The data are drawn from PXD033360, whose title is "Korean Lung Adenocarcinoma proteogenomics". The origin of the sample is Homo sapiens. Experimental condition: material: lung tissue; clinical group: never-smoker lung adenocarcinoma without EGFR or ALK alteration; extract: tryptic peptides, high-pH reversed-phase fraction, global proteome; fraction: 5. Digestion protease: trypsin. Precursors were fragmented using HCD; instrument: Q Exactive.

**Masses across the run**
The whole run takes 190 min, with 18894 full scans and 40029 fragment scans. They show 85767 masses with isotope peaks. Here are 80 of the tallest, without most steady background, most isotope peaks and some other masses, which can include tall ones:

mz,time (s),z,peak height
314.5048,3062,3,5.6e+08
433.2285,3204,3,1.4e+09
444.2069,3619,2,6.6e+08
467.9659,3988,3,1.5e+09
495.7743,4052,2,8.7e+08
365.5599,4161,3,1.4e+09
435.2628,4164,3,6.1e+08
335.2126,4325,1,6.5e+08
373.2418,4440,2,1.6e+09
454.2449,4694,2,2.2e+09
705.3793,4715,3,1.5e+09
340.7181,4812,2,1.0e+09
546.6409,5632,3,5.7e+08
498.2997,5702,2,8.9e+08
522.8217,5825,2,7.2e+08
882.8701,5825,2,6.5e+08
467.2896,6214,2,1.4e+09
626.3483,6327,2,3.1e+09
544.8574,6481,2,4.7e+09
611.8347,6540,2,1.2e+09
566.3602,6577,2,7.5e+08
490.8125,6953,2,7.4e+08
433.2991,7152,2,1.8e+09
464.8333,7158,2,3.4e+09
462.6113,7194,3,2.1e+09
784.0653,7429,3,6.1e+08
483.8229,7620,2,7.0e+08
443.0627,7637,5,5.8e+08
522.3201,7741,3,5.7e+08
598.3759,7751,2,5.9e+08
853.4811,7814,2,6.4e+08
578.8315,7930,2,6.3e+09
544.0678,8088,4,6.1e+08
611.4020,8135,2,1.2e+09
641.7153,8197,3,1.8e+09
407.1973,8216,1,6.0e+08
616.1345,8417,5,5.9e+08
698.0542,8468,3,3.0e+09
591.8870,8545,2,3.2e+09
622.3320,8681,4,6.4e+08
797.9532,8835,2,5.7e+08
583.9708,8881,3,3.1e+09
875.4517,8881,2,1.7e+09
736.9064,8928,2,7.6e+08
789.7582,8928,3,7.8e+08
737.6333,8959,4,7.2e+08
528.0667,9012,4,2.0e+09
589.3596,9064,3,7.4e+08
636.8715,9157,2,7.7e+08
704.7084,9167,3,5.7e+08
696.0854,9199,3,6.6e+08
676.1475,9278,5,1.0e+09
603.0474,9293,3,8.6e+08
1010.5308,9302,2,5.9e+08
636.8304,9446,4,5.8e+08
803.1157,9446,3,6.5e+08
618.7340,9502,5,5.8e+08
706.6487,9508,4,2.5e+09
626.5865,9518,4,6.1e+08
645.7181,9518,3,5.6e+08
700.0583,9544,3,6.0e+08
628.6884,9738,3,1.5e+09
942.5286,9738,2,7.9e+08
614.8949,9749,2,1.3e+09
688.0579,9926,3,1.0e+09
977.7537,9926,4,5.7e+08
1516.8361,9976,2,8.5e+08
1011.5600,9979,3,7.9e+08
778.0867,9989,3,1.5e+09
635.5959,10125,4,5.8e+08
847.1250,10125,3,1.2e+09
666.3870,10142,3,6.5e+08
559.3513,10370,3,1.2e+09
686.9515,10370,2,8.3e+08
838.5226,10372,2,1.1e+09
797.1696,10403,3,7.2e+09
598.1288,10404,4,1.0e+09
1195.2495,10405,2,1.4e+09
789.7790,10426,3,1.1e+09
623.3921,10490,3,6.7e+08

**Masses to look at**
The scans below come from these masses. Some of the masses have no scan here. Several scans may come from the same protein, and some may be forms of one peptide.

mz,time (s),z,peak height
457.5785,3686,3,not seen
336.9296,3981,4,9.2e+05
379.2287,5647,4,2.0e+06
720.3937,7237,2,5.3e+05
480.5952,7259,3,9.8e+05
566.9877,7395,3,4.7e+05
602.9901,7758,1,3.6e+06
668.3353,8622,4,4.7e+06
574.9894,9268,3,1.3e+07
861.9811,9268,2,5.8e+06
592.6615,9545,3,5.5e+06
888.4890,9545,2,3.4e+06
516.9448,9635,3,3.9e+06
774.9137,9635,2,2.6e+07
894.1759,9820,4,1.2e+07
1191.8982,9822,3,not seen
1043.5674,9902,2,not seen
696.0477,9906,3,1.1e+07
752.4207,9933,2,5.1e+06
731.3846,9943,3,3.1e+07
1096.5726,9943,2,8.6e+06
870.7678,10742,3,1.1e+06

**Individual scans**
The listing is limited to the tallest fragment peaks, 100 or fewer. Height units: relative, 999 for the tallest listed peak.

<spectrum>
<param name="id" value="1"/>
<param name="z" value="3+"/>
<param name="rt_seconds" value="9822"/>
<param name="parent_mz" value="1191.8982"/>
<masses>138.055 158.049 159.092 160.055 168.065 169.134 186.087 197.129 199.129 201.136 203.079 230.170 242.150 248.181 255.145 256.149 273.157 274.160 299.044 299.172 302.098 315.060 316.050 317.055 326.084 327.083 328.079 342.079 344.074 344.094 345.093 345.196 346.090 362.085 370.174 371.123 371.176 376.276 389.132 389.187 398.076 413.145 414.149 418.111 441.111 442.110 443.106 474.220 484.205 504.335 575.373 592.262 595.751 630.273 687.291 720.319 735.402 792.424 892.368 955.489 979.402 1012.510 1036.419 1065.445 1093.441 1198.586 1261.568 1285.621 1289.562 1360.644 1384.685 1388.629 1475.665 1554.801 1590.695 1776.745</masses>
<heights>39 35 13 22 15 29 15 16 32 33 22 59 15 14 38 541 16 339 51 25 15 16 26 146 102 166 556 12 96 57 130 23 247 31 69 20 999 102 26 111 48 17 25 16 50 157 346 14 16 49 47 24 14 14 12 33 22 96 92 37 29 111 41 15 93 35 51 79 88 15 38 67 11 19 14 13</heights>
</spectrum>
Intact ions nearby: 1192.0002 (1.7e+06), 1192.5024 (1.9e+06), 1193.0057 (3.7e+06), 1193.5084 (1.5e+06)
Match: (+229.16)-DSC(+57.02)QGDSGGPVVSN(+0.98)GELQGIVSWGYGC(+57.02)AQK(+229.16) as its M+2 isotope
Certainty: high
Protein: Trypsin-2 (PRSS2, P07478)
Labelled peaks: imm. W at 159.09 | whole tag at 230.17 | b1+ at 345.20 | y1+ at 376.28 | y2+ at 504.34 | y3+ at 575.37 | b3+ at 592.26 | b4+ at 720.32 | y4+ at 735.40 | y5+ at 792.42 | b6+ at 892.37 | y6+ at 955.49 | b7+ at 979.40 | y7+ at 1012.51 | b8+ at 1036.42 | a9+ at 1065.45 | b9+ at 1093.44 | y8+ at 1198.59 | a11+ at 1261.57 | y9+ at 1285.62 | b11+ at 1289.56 | a12+ at 1360.64 | y10+ at 1384.69 | b12+ at 1388.63 | b13+ at 1475.67 | y12+ at 1554.80 | b14+ at 1590.70 | b16+ at 1776.75

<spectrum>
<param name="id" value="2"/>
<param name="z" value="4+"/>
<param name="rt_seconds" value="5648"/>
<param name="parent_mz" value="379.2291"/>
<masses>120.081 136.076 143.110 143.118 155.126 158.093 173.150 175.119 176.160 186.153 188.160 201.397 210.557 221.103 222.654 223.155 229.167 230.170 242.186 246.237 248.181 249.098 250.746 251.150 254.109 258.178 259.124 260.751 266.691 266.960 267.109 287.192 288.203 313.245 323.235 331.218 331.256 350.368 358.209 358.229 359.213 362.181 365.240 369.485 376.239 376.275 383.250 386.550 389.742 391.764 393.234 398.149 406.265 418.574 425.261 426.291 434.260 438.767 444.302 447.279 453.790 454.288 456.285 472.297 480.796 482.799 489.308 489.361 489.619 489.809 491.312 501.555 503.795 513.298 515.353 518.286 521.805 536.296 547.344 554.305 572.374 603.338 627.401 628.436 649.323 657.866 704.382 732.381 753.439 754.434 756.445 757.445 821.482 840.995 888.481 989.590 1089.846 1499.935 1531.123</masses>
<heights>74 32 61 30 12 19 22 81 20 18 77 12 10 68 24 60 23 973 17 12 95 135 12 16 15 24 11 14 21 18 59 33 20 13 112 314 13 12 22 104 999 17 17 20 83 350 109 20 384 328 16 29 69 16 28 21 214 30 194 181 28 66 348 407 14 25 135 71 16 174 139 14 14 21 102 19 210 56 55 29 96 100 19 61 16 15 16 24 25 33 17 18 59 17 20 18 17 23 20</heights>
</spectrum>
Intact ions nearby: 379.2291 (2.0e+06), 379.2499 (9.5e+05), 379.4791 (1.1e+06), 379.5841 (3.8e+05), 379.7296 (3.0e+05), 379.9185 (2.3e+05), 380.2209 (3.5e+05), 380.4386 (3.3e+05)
Match: (+229.16)-EIMEHIRK(+229.16)
Certainty: very high
Protein: Small ribosomal subunit protein mS25 (MRPS25, P82663)
Labelled peaks: internal-HI-CO at 223.16 | whole tag at 230.17 | internal-EH-H2O at 249.10 | internal-HI at 251.15 | y2-NH3++ at 258.18 | y2++ at 266.69 | internal-EH at 267.11 | y3++ at 323.24 | a1+ at 331.22 | b1+ at 359.21 | y1+ at 376.28 | y4-NH3++ at 383.25 | y4++ at 391.76 | internal-MEH at 398.15 | a2+ at 444.30 | y5-H2O++ at 447.28 | b2-H2O+ at 454.29 | y5++ at 456.29 | b2+ at 472.30 | y2-NH3+ at 515.35 | y6++ at 521.81 | internal-EHIR at 536.30 | b3+ at 603.34 | y3-NH3+ at 628.44 | a4+ at 704.38 | b4+ at 732.38 | precursor++ at 757.45

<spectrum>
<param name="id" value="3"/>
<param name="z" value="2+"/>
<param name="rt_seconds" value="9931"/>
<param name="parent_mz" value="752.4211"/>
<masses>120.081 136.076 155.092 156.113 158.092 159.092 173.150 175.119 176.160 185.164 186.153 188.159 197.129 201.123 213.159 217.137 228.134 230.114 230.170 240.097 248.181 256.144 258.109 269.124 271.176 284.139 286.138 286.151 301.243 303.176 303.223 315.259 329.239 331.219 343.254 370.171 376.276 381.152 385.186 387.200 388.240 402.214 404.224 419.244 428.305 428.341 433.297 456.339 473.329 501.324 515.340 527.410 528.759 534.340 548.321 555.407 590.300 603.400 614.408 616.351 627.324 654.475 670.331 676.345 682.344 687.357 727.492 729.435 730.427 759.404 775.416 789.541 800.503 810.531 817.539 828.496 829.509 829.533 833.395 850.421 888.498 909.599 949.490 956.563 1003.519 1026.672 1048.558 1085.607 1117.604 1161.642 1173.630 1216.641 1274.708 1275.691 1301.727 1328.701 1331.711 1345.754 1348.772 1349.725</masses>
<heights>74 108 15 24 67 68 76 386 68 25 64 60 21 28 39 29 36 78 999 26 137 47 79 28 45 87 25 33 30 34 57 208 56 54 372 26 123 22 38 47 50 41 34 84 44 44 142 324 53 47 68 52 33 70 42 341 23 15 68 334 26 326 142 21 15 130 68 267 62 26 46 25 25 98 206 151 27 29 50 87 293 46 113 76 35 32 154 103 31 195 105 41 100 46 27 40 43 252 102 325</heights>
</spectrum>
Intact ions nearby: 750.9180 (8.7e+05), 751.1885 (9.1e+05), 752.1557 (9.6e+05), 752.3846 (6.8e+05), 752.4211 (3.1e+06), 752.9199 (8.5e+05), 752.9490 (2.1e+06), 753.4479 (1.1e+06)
Match: (+229.16)-TGLDLVQEMIR
Certainty: very high
Protein: Propionyl-CoA carboxylase alpha chain, mitochondrial (PCCA, P05165)
Labelled peaks: y1-NH3+ at 158.09 | y1+ at 175.12 | whole tag at 230.17 | y2-NH3+ at 271.18 | internal-GLD at 286.14 | a1+ at 303.22 | b1+ at 331.22 | b2+ at 388.24 | y3-NH3+ at 402.21 | y3+ at 419.24 | a3+ at 473.33 | b3+ at 501.32 | b4+ at 616.35 | y5+ at 676.35 | b5+ at 729.44 | y6+ at 775.42 | a6+ at 800.50 | b6+ at 828.50 | y7+ at 888.50 | b7+ at 956.56 | y8+ at 1003.52 | b8+ at 1085.61 | y10+ at 1173.63 | b9+ at 1216.64

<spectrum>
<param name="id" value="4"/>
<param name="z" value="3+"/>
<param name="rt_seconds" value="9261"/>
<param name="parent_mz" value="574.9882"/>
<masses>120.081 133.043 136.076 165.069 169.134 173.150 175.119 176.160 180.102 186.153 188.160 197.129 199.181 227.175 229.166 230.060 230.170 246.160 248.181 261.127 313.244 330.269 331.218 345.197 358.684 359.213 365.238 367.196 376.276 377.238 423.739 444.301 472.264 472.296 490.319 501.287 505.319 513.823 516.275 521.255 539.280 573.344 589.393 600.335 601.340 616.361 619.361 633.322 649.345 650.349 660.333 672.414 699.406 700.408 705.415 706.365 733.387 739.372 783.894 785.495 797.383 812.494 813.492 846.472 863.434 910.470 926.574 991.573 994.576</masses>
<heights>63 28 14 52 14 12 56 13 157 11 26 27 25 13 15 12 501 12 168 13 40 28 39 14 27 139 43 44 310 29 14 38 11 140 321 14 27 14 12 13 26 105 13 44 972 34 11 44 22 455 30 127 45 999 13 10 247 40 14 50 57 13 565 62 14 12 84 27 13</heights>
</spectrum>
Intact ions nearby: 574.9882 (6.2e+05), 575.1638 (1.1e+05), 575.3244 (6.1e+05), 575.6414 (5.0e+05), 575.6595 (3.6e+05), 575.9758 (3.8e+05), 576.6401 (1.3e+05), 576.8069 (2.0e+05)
Match: (+229.16)-ELEVLLM(+15.99)C(+57.02)NK(+229.16)
Certainty: very high
Protein: Large ribosomal subunit protein eL32 (RPL32, P62910)
Labelled peaks: imm. C(cam) at 133.04 | internal-LL-CO at 199.18 | internal-LL at 227.18 | whole tag at 230.17 | internal-LM(+15.99) at 261.13 | a1+ at 331.22 | b1+ at 359.21 | y1+ at 376.28 | a2+ at 444.30 | b2+ at 472.30 | y2+ at 490.32 | a3+ at 573.34 | b3+ at 601.34 | y3-NH3+ at 633.32 | y3+ at 650.35 | a4+ at 672.41 | b4+ at 700.41 | y4-CH4SO+ at 733.39 | a5+ at 785.50 | y4+ at 797.38 | b5+ at 813.49 | y5-CH4SO+ at 846.47 | y5+ at 910.47 | b6+ at 926.57

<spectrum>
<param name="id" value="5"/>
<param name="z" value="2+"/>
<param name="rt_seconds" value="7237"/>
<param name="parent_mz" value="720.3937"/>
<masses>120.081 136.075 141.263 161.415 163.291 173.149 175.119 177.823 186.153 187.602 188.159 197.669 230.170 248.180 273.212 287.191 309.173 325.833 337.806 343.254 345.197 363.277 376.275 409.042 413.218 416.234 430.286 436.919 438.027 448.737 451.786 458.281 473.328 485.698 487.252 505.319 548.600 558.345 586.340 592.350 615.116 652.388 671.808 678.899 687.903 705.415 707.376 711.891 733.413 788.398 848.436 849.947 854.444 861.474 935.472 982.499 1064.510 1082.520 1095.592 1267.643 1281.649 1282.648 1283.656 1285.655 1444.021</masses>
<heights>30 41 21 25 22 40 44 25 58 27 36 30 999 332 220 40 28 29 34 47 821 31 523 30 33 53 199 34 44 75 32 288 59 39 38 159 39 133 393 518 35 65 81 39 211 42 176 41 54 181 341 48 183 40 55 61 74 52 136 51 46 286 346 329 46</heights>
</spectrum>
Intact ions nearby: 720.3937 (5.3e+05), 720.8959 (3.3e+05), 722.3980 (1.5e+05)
Match: (+229.16)-DIQFDSEK(+229.16)
Certainty: very high
Protein: Polyunsaturated fatty acid 5-lipoxygenase (ALOX5, P09917)
Labelled peaks: imm. F at 120.08 | whole tag at 230.17 | b1+ at 345.20 | y1+ at 376.28 | a2+ at 430.29 | b2+ at 458.28 | y2+ at 505.32 | a3+ at 558.35 | b3+ at 586.34 | y3+ at 592.35 | a4+ at 705.42 | y4+ at 707.38 | b4+ at 733.41 | b5+ at 848.44 | y5+ at 854.44 | b6+ at 935.47 | y6+ at 982.50 | b7+ at 1064.51 | y7+ at 1095.59

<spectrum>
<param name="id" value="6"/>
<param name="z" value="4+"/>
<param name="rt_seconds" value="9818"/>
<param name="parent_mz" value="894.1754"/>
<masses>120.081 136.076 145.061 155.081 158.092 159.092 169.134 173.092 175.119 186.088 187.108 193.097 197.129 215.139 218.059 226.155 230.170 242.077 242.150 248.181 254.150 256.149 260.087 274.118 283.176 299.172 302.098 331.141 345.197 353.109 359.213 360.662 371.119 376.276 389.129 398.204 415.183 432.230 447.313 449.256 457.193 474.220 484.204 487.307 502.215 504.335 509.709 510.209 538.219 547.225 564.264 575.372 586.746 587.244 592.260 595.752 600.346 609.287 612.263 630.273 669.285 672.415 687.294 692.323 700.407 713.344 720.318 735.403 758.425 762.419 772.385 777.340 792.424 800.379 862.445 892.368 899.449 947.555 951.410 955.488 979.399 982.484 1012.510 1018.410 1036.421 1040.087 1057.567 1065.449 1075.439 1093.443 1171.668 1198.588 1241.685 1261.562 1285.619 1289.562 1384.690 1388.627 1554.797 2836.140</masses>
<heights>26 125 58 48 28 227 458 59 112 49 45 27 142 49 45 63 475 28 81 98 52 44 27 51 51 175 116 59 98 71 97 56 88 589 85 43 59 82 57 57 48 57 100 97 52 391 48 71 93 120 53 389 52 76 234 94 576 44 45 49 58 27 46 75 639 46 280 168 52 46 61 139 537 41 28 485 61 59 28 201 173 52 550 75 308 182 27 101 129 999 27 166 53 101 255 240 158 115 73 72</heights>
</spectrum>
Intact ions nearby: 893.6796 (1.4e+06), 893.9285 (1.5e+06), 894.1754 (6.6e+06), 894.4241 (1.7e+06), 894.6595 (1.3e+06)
Match: (+229.16)-DSC(+57.02)QGDSGGPVVSN(+0.98)GELQGIVSWGYGC(+57.02)AQK(+229.16) as its M+2 isotope
Certainty: high
Protein: Trypsin-2 (PRSS2, P07478)
Labelled peaks: imm. Y at 136.08 | internal-SG at 145.06 | internal-GP at 155.08 | internal-QG-CO at 158.09 | imm. W at 159.09 | internal-PV-CO at 169.13 | internal-QG at 186.09 | internal-VS at 187.11 | internal-PV at 197.13 | internal-GC(+57.02) at 218.06 | whole tag at 230.17 | internal-GDS-H2O at 242.08 | internal-LQ at 242.15 | internal-GPV at 254.15 | internal-GDS at 260.09 | internal-SW at 274.12 | internal-LQG at 299.17 | internal-N(+0.98)GE at 302.10 | internal-SWG at 331.14 | b1+ at 345.20 | y1+ at 376.28 | internal-SN(+0.98)GE at 389.13 | internal-N(+0.98)GEL at 415.18 | b2+ at 432.23 | y2-NH3+ at 487.31 | y2+ at 504.34 | a3+ at 564.26 | y3+ at 575.37 | b3+ at 592.26 | a4+ at 692.32 | b4+ at 720.32 | y4+ at 735.40 | b5+ at 777.34 | y5+ at 792.42 | b6+ at 892.37 | a7+ at 951.41 | y6+ at 955.49 | b7+ at 979.40 | y7+ at 1012.51 | b8-H2O+ at 1018.41 | b8+ at 1036.42 | a9+ at 1065.45 | b9-H2O+ at 1075.44 | b9+ at 1093.44 | y8+ at 1198.59 | a11+ at 1261.56 | y9+ at 1285.62 | b11+ at 1289.56 | y10+ at 1384.69 | b12+ at 1388.63 | y12+ at 1554.80

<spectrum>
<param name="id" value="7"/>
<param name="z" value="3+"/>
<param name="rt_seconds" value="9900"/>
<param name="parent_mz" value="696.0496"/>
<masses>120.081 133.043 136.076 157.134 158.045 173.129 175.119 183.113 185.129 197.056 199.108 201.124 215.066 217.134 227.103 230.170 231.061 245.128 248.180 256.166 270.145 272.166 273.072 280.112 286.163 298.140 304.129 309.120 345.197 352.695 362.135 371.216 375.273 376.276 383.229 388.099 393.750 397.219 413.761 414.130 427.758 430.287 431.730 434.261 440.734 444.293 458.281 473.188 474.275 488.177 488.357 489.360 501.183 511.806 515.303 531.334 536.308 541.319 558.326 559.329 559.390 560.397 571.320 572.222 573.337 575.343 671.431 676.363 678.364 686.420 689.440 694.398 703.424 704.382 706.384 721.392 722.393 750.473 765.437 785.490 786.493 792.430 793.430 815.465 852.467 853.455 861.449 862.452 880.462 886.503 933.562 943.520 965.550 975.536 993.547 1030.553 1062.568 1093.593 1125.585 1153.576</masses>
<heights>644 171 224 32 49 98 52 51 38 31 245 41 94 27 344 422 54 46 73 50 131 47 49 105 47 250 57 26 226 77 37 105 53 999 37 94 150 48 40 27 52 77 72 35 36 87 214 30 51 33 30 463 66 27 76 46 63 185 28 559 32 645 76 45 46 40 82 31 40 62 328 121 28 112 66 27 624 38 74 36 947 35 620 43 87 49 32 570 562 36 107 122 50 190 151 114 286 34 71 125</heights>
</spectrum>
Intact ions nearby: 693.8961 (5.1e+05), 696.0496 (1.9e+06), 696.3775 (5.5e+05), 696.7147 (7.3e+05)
Match: (+229.16)-DLTYASLC(+57.02)FPEAIK(+229.16)
Certainty: very high
Protein: Polyunsaturated fatty acid 5-lipoxygenase (ALOX5, P09917)
Labelled peaks: imm. F at 120.08 | imm. C(cam) at 133.04 | imm. Y at 136.08 | internal-AI-CO at 157.13 | internal-SL-CO at 173.13 | internal-SL-H2O at 183.11 | internal-AI at 185.13 | internal-PE-CO at 199.11 | internal-SL at 201.12 | internal-FP-CO at 217.13 | internal-PE at 227.10 | whole tag at 230.17 | internal-FP at 245.13 | internal-PEA at 298.14 | b1+ at 345.20 | y1+ at 376.28 | y5++ at 393.75 | a2+ at 430.29 | b2+ at 458.28 | y2+ at 489.36 | a3+ at 531.33 | b3-H2O+ at 541.32 | b3+ at 559.33 | y3+ at 560.40 | y4-H2O+ at 671.43 | y4+ at 689.44 | a4+ at 694.40 | b4-H2O+ at 704.38 | b4+ at 722.39 | a5+ at 765.44 | y5+ at 786.49 | b5+ at 793.43 | a6+ at 852.47 | b6-H2O+ at 862.45 | b6+ at 880.46 | y6+ at 933.56 | a7+ at 965.55 | b7-H2O+ at 975.54 | b7+ at 993.55 | y7+ at 1093.59 | a8+ at 1125.59 | b8+ at 1153.58

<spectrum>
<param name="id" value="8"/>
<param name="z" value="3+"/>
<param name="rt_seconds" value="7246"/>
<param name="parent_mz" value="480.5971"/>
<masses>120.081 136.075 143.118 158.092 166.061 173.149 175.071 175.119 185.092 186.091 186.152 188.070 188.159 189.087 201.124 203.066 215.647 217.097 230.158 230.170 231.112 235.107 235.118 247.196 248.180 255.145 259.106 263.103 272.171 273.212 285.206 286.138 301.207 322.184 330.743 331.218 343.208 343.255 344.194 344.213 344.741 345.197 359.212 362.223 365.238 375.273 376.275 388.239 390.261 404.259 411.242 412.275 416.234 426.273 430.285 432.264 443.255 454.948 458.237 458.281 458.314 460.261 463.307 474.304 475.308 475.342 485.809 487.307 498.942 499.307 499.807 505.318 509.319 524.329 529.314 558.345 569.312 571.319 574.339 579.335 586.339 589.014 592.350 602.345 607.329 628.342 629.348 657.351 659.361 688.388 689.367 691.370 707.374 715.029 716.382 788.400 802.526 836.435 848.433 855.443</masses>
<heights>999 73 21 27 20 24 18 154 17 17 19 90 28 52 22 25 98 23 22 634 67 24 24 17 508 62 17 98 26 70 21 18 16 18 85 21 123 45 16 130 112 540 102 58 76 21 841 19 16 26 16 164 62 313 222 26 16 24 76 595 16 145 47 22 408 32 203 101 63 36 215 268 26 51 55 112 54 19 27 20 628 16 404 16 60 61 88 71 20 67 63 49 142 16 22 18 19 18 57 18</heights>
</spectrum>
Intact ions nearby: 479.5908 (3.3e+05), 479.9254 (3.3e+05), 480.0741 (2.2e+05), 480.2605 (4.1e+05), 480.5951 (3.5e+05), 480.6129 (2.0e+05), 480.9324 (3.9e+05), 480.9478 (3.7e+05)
The same neutral mass as scan 5, at another charge and at about the same time. The peaks in common include scan 5's b1+, b2+, b3+, b5+, y1+, y2+, y3+ and y4+.
Match: (+229.16)-DIQFDSEK(+229.16)
Certainty: very high
Protein: Polyunsaturated fatty acid 5-lipoxygenase (ALOX5, P09917)
Labelled peaks: imm. F at 120.08 | internal-DS-CO at 175.07 | internal-DS at 203.07 | whole tag at 230.17 | internal-FD-CO at 235.11 | internal-FD at 263.10 | b1+ at 345.20 | y1+ at 376.28 | a2+ at 430.29 | b2+ at 458.28 | y2-H2O+ at 487.31 | y2+ at 505.32 | a3+ at 558.35 | b3-NH3+ at 569.31 | y3-H2O+ at 574.34 | b3+ at 586.34 | y3+ at 592.35 | y4-H2O+ at 689.37 | y4+ at 707.37 | b4-NH3+ at 716.38 | y5-H2O+ at 836.44 | b5+ at 848.43

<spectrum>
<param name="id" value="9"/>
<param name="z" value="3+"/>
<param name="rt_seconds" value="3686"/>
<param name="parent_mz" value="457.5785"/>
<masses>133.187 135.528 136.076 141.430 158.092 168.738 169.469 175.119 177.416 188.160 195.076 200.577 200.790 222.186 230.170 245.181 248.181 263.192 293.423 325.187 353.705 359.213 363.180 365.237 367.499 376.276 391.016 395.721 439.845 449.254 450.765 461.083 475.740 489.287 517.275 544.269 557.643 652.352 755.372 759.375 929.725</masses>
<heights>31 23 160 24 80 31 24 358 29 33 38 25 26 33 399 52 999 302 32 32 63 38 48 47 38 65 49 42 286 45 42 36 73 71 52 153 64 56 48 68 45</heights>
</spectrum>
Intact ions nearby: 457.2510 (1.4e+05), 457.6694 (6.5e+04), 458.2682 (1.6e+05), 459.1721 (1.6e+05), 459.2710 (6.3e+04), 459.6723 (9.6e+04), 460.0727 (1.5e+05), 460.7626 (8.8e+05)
Match: no confident match

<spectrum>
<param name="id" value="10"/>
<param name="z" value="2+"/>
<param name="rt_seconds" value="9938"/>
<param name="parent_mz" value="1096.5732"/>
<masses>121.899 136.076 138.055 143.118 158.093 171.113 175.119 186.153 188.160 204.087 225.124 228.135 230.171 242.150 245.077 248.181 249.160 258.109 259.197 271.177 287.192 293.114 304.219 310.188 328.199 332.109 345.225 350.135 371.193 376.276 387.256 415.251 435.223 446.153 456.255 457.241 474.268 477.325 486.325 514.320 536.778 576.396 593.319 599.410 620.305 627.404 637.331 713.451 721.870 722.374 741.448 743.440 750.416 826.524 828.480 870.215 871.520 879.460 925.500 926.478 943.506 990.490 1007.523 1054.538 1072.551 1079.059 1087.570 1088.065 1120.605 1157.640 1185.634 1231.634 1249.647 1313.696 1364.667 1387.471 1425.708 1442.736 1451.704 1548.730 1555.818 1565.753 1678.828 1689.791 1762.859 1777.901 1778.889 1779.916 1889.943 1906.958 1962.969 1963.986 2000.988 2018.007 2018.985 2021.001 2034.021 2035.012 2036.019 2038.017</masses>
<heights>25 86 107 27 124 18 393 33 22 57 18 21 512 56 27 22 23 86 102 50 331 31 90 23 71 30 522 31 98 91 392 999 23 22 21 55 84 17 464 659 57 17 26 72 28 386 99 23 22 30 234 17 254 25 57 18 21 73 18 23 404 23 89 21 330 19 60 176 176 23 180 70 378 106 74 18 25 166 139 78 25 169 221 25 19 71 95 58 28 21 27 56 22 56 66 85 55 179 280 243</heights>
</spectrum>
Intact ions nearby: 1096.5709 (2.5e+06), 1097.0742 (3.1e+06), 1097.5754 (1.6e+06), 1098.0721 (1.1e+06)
Match: (+229.16)-GQVLNSDELQELYEGLR
Certainty: very high
Protein: Pyridoxal kinase (PDXK, O00764)
Labelled peaks: imm. Y at 136.08 | internal-GL-CO at 143.12 | y1-NH3+ at 158.09 | internal-GL at 171.11 | y1+ at 175.12 | internal-QV at 228.14 | whole tag at 230.17 | internal-LQ at 242.15 | internal-DE at 245.08 | internal-QE at 258.11 | a1+ at 259.20 | y2-NH3+ at 271.18 | b1+ at 287.19 | internal-YE at 293.11 | y3-NH3+ at 328.20 | internal-SDE at 332.11 | y3+ at 345.23 | internal-YEG at 350.14 | internal-ELQ at 371.19 | a2+ at 387.26 | b2+ at 415.25 | internal-NSDE at 446.15 | y4-H2O+ at 456.26 | y4-NH3+ at 457.24 | y4+ at 474.27 | a3+ at 486.33 | b3+ at 514.32 | a4+ at 599.41 | y5-NH3+ at 620.31 | b4+ at 627.40 | y5+ at 637.33 | a5+ at 713.45 | b5+ at 741.45 | y6+ at 750.42 | b6+ at 828.48 | y7+ at 879.46 | b7-H2O+ at 925.50 | b7-NH3+ at 926.48 | b7+ at 943.51 | y8-NH3+ at 990.49 | y8+ at 1007.52 | b8-H2O+ at 1054.54 | b8+ at 1072.55 | precursor-H2O++ at 1087.57 | precursor-NH3++ at 1088.07 | y9+ at 1120.61 | a9+ at 1157.64 | b9+ at 1185.63 | y10-H2O+ at 1231.63 | y10+ at 1249.65 | b10+ at 1313.70 | y11+ at 1364.67 | b11-NH3+ at 1425.71 | b11+ at 1442.74 | y12+ at 1451.70 | y13-NH3+ at 1548.73 | b12+ at 1555.82 | y13+ at 1565.75 | y14+ at 1678.83 | y15+ at 1777.90

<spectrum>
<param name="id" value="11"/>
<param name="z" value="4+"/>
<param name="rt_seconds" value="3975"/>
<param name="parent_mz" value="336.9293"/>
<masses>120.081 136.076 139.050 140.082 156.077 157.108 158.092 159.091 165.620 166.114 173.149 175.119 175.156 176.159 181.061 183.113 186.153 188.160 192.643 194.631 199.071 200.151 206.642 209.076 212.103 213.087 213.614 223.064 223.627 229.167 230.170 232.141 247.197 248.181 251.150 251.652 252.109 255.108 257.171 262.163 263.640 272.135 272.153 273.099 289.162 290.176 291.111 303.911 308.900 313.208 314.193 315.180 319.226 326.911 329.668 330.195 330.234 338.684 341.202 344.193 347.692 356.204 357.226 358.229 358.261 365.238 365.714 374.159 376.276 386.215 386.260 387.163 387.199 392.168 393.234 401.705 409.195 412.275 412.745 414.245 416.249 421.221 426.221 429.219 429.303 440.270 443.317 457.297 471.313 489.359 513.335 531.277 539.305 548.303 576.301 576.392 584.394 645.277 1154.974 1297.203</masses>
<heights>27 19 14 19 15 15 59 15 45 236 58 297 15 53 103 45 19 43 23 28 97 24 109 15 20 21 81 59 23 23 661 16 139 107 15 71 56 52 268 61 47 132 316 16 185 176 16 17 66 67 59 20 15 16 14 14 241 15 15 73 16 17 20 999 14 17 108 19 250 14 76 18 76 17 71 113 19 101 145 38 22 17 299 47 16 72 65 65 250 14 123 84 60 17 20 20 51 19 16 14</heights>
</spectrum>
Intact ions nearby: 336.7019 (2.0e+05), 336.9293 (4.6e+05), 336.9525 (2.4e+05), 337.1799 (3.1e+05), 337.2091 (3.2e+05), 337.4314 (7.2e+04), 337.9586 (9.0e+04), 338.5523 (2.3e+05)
Match: (+229.16)-WDRDPDRR
Certainty: very high
Protein: Shiftless antiviral inhibitor of ribosomal frameshifting protein (SHFL, Q9NUL5)
Labelled peaks: y1-H2O+ at 157.11 | y1-NH3+ at 158.09 | imm. W at 159.09 | y2++ at 166.11 | y1+ at 175.12 | y3++ at 223.63 | whole tag at 230.17 | y4-NH3++ at 263.64 | y4++ at 272.15 | y2-H2O+ at 313.21 | y2-NH3+ at 314.19 | y5++ at 329.67 | b3++ at 344.19 | b4++ at 401.71 | b1+ at 416.25 | y3-NH3+ at 429.22 | b2+ at 531.28

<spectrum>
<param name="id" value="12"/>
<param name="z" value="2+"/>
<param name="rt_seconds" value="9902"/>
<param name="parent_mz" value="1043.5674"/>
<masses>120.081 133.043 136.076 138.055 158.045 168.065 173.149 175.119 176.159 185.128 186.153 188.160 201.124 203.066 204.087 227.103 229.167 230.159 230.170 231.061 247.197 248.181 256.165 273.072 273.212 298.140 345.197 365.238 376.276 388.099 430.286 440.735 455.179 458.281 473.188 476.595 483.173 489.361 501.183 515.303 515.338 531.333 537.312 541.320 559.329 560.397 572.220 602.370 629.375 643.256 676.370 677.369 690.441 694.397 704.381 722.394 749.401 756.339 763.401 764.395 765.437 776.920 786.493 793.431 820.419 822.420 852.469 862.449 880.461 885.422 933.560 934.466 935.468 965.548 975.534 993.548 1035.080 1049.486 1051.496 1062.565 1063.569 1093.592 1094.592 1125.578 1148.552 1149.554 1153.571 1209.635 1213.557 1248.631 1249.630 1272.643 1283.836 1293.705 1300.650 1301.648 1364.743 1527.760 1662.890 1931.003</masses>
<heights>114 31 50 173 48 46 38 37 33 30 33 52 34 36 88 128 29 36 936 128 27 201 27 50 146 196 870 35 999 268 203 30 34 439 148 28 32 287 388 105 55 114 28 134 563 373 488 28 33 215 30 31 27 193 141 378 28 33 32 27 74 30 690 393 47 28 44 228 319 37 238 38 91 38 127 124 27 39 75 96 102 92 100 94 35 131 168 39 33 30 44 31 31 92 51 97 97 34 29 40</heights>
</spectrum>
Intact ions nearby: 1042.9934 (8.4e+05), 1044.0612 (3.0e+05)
Same neutral mass as scan 7, in a different charge state and at about the same time. Shared peaks include that scan's b7+, b8+, y1+, y2+, y3+, y5+, y6+ and y7+.
Match: (+229.16)-DLTYASLC(+57.02)FPEAIK(+229.16)
Certainty: very high
Protein: Polyunsaturated fatty acid 5-lipoxygenase (ALOX5, P09917)
Labelled peaks: imm. F at 120.08 | imm. C(cam) at 133.04 | imm. Y at 136.08 | internal-AI at 185.13 | internal-SL at 201.12 | internal-PE at 227.10 | whole tag at 230.17 | internal-PEA at 298.14 | b1+ at 345.20 | y1+ at 376.28 | a2+ at 430.29 | b2+ at 458.28 | y2+ at 489.36 | a3+ at 531.33 | b3-H2O+ at 541.32 | b3+ at 559.33 | y3+ at 560.40 | a4+ at 694.40 | b4-H2O+ at 704.38 | b4+ at 722.39 | a5+ at 765.44 | y5+ at 786.49 | b5+ at 793.43 | a6+ at 852.47 | b6-H2O+ at 862.45 | b6+ at 880.46 | y6+ at 933.56 | a7+ at 965.55 | b7-H2O+ at 975.53 | b7+ at 993.55 | y7+ at 1093.59 | y7+ M+1 at 1094.59 | a8+ at 1125.58 | b8+ at 1153.57 | a9+ at 1272.64 | y9+ at 1293.71 | b9+ at 1300.65 | y10+ at 1364.74

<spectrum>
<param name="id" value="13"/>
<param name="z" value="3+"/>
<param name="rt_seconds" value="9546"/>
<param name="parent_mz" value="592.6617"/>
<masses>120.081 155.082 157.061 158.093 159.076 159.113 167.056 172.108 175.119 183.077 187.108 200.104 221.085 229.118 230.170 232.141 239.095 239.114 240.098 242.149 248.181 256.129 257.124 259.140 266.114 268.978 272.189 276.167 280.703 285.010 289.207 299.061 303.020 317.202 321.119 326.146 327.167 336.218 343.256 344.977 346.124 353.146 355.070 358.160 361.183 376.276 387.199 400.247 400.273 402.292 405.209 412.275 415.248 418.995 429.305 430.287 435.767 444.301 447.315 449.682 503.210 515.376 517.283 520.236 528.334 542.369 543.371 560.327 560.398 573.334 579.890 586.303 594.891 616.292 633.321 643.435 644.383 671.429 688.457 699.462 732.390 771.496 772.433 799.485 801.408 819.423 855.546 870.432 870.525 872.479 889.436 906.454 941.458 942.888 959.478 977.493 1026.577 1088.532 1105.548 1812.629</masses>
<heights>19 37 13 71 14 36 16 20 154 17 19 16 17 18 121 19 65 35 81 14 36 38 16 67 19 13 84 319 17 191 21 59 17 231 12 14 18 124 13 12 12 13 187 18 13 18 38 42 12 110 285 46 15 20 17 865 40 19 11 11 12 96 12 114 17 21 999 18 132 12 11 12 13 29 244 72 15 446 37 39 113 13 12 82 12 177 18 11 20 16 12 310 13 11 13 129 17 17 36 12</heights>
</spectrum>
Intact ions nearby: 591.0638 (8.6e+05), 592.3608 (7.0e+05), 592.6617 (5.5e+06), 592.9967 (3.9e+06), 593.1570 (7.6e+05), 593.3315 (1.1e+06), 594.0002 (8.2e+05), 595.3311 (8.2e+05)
Match: (+229.16)-SLLQQASSVLDETR
Certainty: very high
Protein: Activating signal cointegrator 1 complex subunit 2 (ASCC2, Q9H1I8)
Labelled peaks: y1-NH3+ at 158.09 | internal-AS at 159.08 | internal-SV-CO at 159.11 | internal-QA-CO at 172.11 | y1+ at 175.12 | internal-SV at 187.11 | internal-QA at 200.10 | internal-LD at 229.12 | whole tag at 230.17 | internal-LQ at 242.15 | internal-QQ at 257.12 | y2-NH3+ at 259.14 | y2+ at 276.17 | a1+ at 289.21 | b1+ at 317.20 | internal-DET at 346.12 | internal-LDE at 358.16 | y3-H2O+ at 387.20 | a2+ at 402.29 | y3+ at 405.21 | b2-H2O+ at 412.28 | b2+ at 430.29 | y4-NH3+ at 503.21 | a3+ at 515.38 | y4+ at 520.24 | b3+ at 543.37 | y5-NH3+ at 616.29 | y5+ at 633.32 | a4+ at 643.44 | b4+ at 671.43 | y6+ at 732.39 | a5+ at 771.50 | b5+ at 799.49 | y7-H2O+ at 801.41 | y7+ at 819.42 | b6+ at 870.53 | y8+ at 906.45 | y9-H2O+ at 959.48 | y9+ at 977.49 | b8-H2O+ at 1026.58 | y10-NH3+ at 1088.53 | y10+ at 1105.55

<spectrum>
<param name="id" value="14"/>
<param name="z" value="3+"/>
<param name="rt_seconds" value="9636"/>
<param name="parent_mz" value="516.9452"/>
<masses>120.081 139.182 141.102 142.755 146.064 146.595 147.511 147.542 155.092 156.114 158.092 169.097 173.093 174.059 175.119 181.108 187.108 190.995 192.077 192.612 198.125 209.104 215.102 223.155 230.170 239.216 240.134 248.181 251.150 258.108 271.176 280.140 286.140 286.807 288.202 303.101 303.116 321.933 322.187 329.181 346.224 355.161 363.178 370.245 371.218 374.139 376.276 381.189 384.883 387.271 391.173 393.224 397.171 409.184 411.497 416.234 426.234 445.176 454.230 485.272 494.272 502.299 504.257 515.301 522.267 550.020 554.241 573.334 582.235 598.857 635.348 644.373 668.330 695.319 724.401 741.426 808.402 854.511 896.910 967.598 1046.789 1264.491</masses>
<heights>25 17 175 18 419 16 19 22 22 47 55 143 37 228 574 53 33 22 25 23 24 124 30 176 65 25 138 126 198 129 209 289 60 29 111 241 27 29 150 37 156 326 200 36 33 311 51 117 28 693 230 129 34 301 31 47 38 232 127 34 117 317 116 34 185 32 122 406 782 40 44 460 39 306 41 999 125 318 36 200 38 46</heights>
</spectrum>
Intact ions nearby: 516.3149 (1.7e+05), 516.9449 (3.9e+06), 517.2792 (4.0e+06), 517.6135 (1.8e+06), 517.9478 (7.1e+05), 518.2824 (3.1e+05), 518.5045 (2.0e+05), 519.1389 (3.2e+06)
Match: (+42.01)-MEAAHLLPAADVLR
Certainty: very high
Protein: Sarcoplasmic/endoplasmic reticulum calcium ATPase 3 (ATP2A3, Q93084)
Labelled peaks: internal-PA-CO at 141.10 | a1+ at 146.06 | y1-NH3+ at 158.09 | internal-PA at 169.10 | b1+ at 174.06 | y1+ at 175.12 | internal-AH-CO at 181.11 | internal-DV-CO at 187.11 | internal-AH at 209.10 | internal-DV at 215.10 | internal-HL-CO at 223.16 | internal-PAA at 240.13 | internal-HL at 251.15 | internal-AAD at 258.11 | y2-NH3+ at 271.18 | internal-AAH at 280.14 | internal-ADV at 286.14 | y2+ at 288.20 | b2+ at 303.10 | internal-AHL at 322.19 | internal-PAAD at 355.16 | y3-NH3+ at 370.25 | y7++ at 371.22 | b3+ at 374.14 | y3+ at 387.27 | internal-AAHL at 393.22 | internal-EAAH at 409.18 | b4+ at 445.18 | internal-PAADV at 454.23 | y4-NH3+ at 485.27 | y4+ at 502.30 | a5+ at 554.24 | y5+ at 573.33 | b5+ at 582.24 | y6+ at 644.37 | b6+ at 695.32 | y7-NH3+ at 724.40 | y7+ at 741.43 | b7+ at 808.40 | y8+ at 854.51 | y9+ at 967.60

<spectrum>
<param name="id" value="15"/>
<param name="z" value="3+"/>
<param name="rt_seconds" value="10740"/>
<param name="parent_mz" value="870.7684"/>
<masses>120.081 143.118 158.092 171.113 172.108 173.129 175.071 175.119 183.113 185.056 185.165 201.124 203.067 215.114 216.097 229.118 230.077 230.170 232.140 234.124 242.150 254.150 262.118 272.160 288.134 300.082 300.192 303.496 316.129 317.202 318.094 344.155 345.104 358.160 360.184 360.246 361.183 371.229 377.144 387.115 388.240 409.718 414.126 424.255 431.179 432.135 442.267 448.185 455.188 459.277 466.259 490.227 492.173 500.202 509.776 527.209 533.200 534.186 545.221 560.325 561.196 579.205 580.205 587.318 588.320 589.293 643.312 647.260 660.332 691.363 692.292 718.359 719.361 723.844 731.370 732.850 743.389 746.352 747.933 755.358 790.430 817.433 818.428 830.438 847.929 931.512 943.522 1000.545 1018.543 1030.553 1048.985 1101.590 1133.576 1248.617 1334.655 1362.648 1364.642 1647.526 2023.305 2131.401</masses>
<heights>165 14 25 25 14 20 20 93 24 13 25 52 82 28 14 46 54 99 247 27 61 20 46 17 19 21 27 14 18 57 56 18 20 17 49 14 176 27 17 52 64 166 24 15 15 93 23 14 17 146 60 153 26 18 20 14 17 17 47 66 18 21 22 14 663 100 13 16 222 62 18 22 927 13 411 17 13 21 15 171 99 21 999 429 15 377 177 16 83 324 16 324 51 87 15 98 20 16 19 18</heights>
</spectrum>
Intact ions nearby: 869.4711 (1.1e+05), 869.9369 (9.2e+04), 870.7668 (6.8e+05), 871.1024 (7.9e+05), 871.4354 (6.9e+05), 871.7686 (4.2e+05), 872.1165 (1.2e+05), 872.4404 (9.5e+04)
Match: (+229.16)-SAAEMVLSDDNFASIVAAVEEGR
Certainty: very high
Protein: Sarcoplasmic/endoplasmic reticulum calcium ATPase 3 (ATP2A3, Q93084)
Labelled peaks: imm. F at 120.08 | internal-VA-CO at 143.12 | y1-NH3+ at 158.09 | internal-VA at 171.11 | internal-LS-CO at 173.13 | internal-SD-CO at 175.07 | y1+ at 175.12 | internal-LS-H2O at 183.11 | internal-SD-H2O at 185.06 | internal-LS at 201.12 | internal-SD at 203.07 | y2-NH3+ at 215.11 | internal-VE at 229.12 | internal-DN at 230.08 | whole tag at 230.17 | y2+ at 232.14 | internal-NF-CO at 234.12 | internal-VAA at 242.15 | internal-ASI-H2O at 254.15 | internal-NF at 262.12 | internal-ASI at 272.16 | internal-SDD-H2O at 300.08 | internal-VLS at 300.19 | b1+ at 317.20 | internal-SDD at 318.09 | y3-NH3+ at 344.16 | internal-DDN at 345.10 | internal-VEE at 358.16 | a2+ at 360.25 | y3+ at 361.18 | internal-ASIV at 371.23 | internal-DNF at 377.14 | b2+ at 388.24 | internal-LSDD at 431.18 | internal-SDDN at 432.14 | internal-DNFA at 448.19 | b3+ at 459.28 | y4+ at 490.23 | internal-DDNF at 492.17 | a4+ at 560.33 | b4+ at 588.32 | y5+ at 589.29 | y6+ at 660.33 | a5+ at 691.36 | b5+ at 719.36 | y7+ at 731.37 | a6+ at 790.43 | b6+ at 818.43 | y8+ at 830.44 | b7+ at 931.51 | y9+ at 943.52 | b8+ at 1018.54 | y10+ at 1030.55 | y11+ at 1101.59 | b9+ at 1133.58 | a11+ at 1334.66 | b11+ at 1362.65

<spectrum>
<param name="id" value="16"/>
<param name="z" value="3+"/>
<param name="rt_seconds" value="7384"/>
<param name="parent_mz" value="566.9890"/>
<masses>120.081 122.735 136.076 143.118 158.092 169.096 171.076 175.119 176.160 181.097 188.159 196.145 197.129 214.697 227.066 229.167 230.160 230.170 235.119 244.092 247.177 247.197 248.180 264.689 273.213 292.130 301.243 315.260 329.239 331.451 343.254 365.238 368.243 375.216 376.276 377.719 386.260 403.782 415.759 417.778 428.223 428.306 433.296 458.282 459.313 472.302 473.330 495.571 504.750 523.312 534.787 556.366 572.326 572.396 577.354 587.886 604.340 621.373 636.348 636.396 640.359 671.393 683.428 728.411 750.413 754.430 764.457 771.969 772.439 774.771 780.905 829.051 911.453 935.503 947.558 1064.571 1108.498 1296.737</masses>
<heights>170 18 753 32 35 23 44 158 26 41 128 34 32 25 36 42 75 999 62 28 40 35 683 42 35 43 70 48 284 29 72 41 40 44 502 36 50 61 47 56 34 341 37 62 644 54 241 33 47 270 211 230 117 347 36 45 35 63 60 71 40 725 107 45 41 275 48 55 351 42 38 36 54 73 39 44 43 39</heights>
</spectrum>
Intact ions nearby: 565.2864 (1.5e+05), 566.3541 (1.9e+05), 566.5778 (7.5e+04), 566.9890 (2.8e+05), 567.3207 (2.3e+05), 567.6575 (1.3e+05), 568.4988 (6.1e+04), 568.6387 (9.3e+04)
Match: (+229.16)-VVQDTYQIM(+15.99)K(+229.16)
Certainty: very high
Protein: Hepatocyte growth factor-regulated tyrosine kinase substrate (HGS, O14964)
Labelled peaks: imm. Y at 136.08 | whole tag at 230.17 | a1+ at 301.24 | b1+ at 329.24 | y1+ at 376.28 | b2+ at 428.31 | y2-CH4SO+ at 459.31 | y2+ at 523.31 | b3+ at 556.37 | y3-CH4SO+ at 572.40 | y3+ at 636.40 | b4+ at 671.39 | b5-H2O+ at 754.43 | y4+ at 764.46 | b5+ at 772.44 | b6+ at 935.50

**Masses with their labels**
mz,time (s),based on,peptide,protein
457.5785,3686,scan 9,unlabelled,-
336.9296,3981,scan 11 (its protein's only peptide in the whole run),(+229.16)-WDRDPDRR,SHFL (rests on one peptide)
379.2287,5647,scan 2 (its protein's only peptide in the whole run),(+229.16)-EIMEHIRK(+229.16),MRPS25 (rests on one peptide)
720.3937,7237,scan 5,(+229.16)-DIQFDSEK(+229.16),ALOX5
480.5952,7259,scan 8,(+229.16)-DIQFDSEK(+229.16),ALOX5
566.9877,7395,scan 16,(+229.16)-VVQDTYQIM(+15.99)K(+229.16),HGS
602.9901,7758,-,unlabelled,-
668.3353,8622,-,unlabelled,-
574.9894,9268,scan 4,(+229.16)-ELEVLLM(+15.99)C(+57.02)NK(+229.16),RPL32
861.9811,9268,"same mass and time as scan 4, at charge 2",(+229.16)-ELEVLLM(+15.99)C(+57.02)NK(+229.16),RPL32
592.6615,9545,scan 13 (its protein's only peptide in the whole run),(+229.16)-SLLQQASSVLDETR,ASCC2 (rests on one peptide)
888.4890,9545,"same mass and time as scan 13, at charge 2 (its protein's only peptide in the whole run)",(+229.16)-SLLQQASSVLDETR,ASCC2 (rests on one peptide)
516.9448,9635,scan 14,(+42.01)-MEAAHLLPAADVLR,ATP2A3
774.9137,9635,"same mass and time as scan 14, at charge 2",(+42.01)-MEAAHLLPAADVLR,ATP2A3
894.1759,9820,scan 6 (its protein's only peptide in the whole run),(+229.16)-DSC(+57.02)QGDSGGPVVSN(+0.98)GELQGIVSWGYGC(+57.02)AQK(+229.16) as its M+2 isotope,PRSS2 (rests on one peptide)
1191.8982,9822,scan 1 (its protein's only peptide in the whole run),(+229.16)-DSC(+57.02)QGDSGGPVVSN(+0.98)GELQGIVSWGYGC(+57.02)AQK(+229.16) as its M+2 isotope,PRSS2 (rests on one peptide)
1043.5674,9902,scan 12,(+229.16)-DLTYASLC(+57.02)FPEAIK(+229.16),ALOX5
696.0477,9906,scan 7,(+229.16)-DLTYASLC(+57.02)FPEAIK(+229.16),ALOX5
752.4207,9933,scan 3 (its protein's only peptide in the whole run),(+229.16)-TGLDLVQEMIR,PCCA (rests on one peptide)
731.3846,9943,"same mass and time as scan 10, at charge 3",(+229.16)-GQVLNSDELQELYEGLR,PDXK
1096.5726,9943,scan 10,(+229.16)-GQVLNSDELQELYEGLR,PDXK
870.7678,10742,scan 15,(+229.16)-SAAEMVLSDDNFASIVAAVEEGR,ATP2A3

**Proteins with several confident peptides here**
- Scans 5, 7, 8 and 12: 2 peptides of Polyunsaturated fatty acid 5-lipoxygenase (ALOX5, P09917). These scans cover residues 167-174 and 443-456 of its 674 residues.
- Scans 14 and 15: 2 peptides of Sarcoplasmic/endoplasmic reticulum calcium ATPase 3 (ATP2A3, Q93084). These scans cover residues 1-14 and 729-751 of its 999 residues.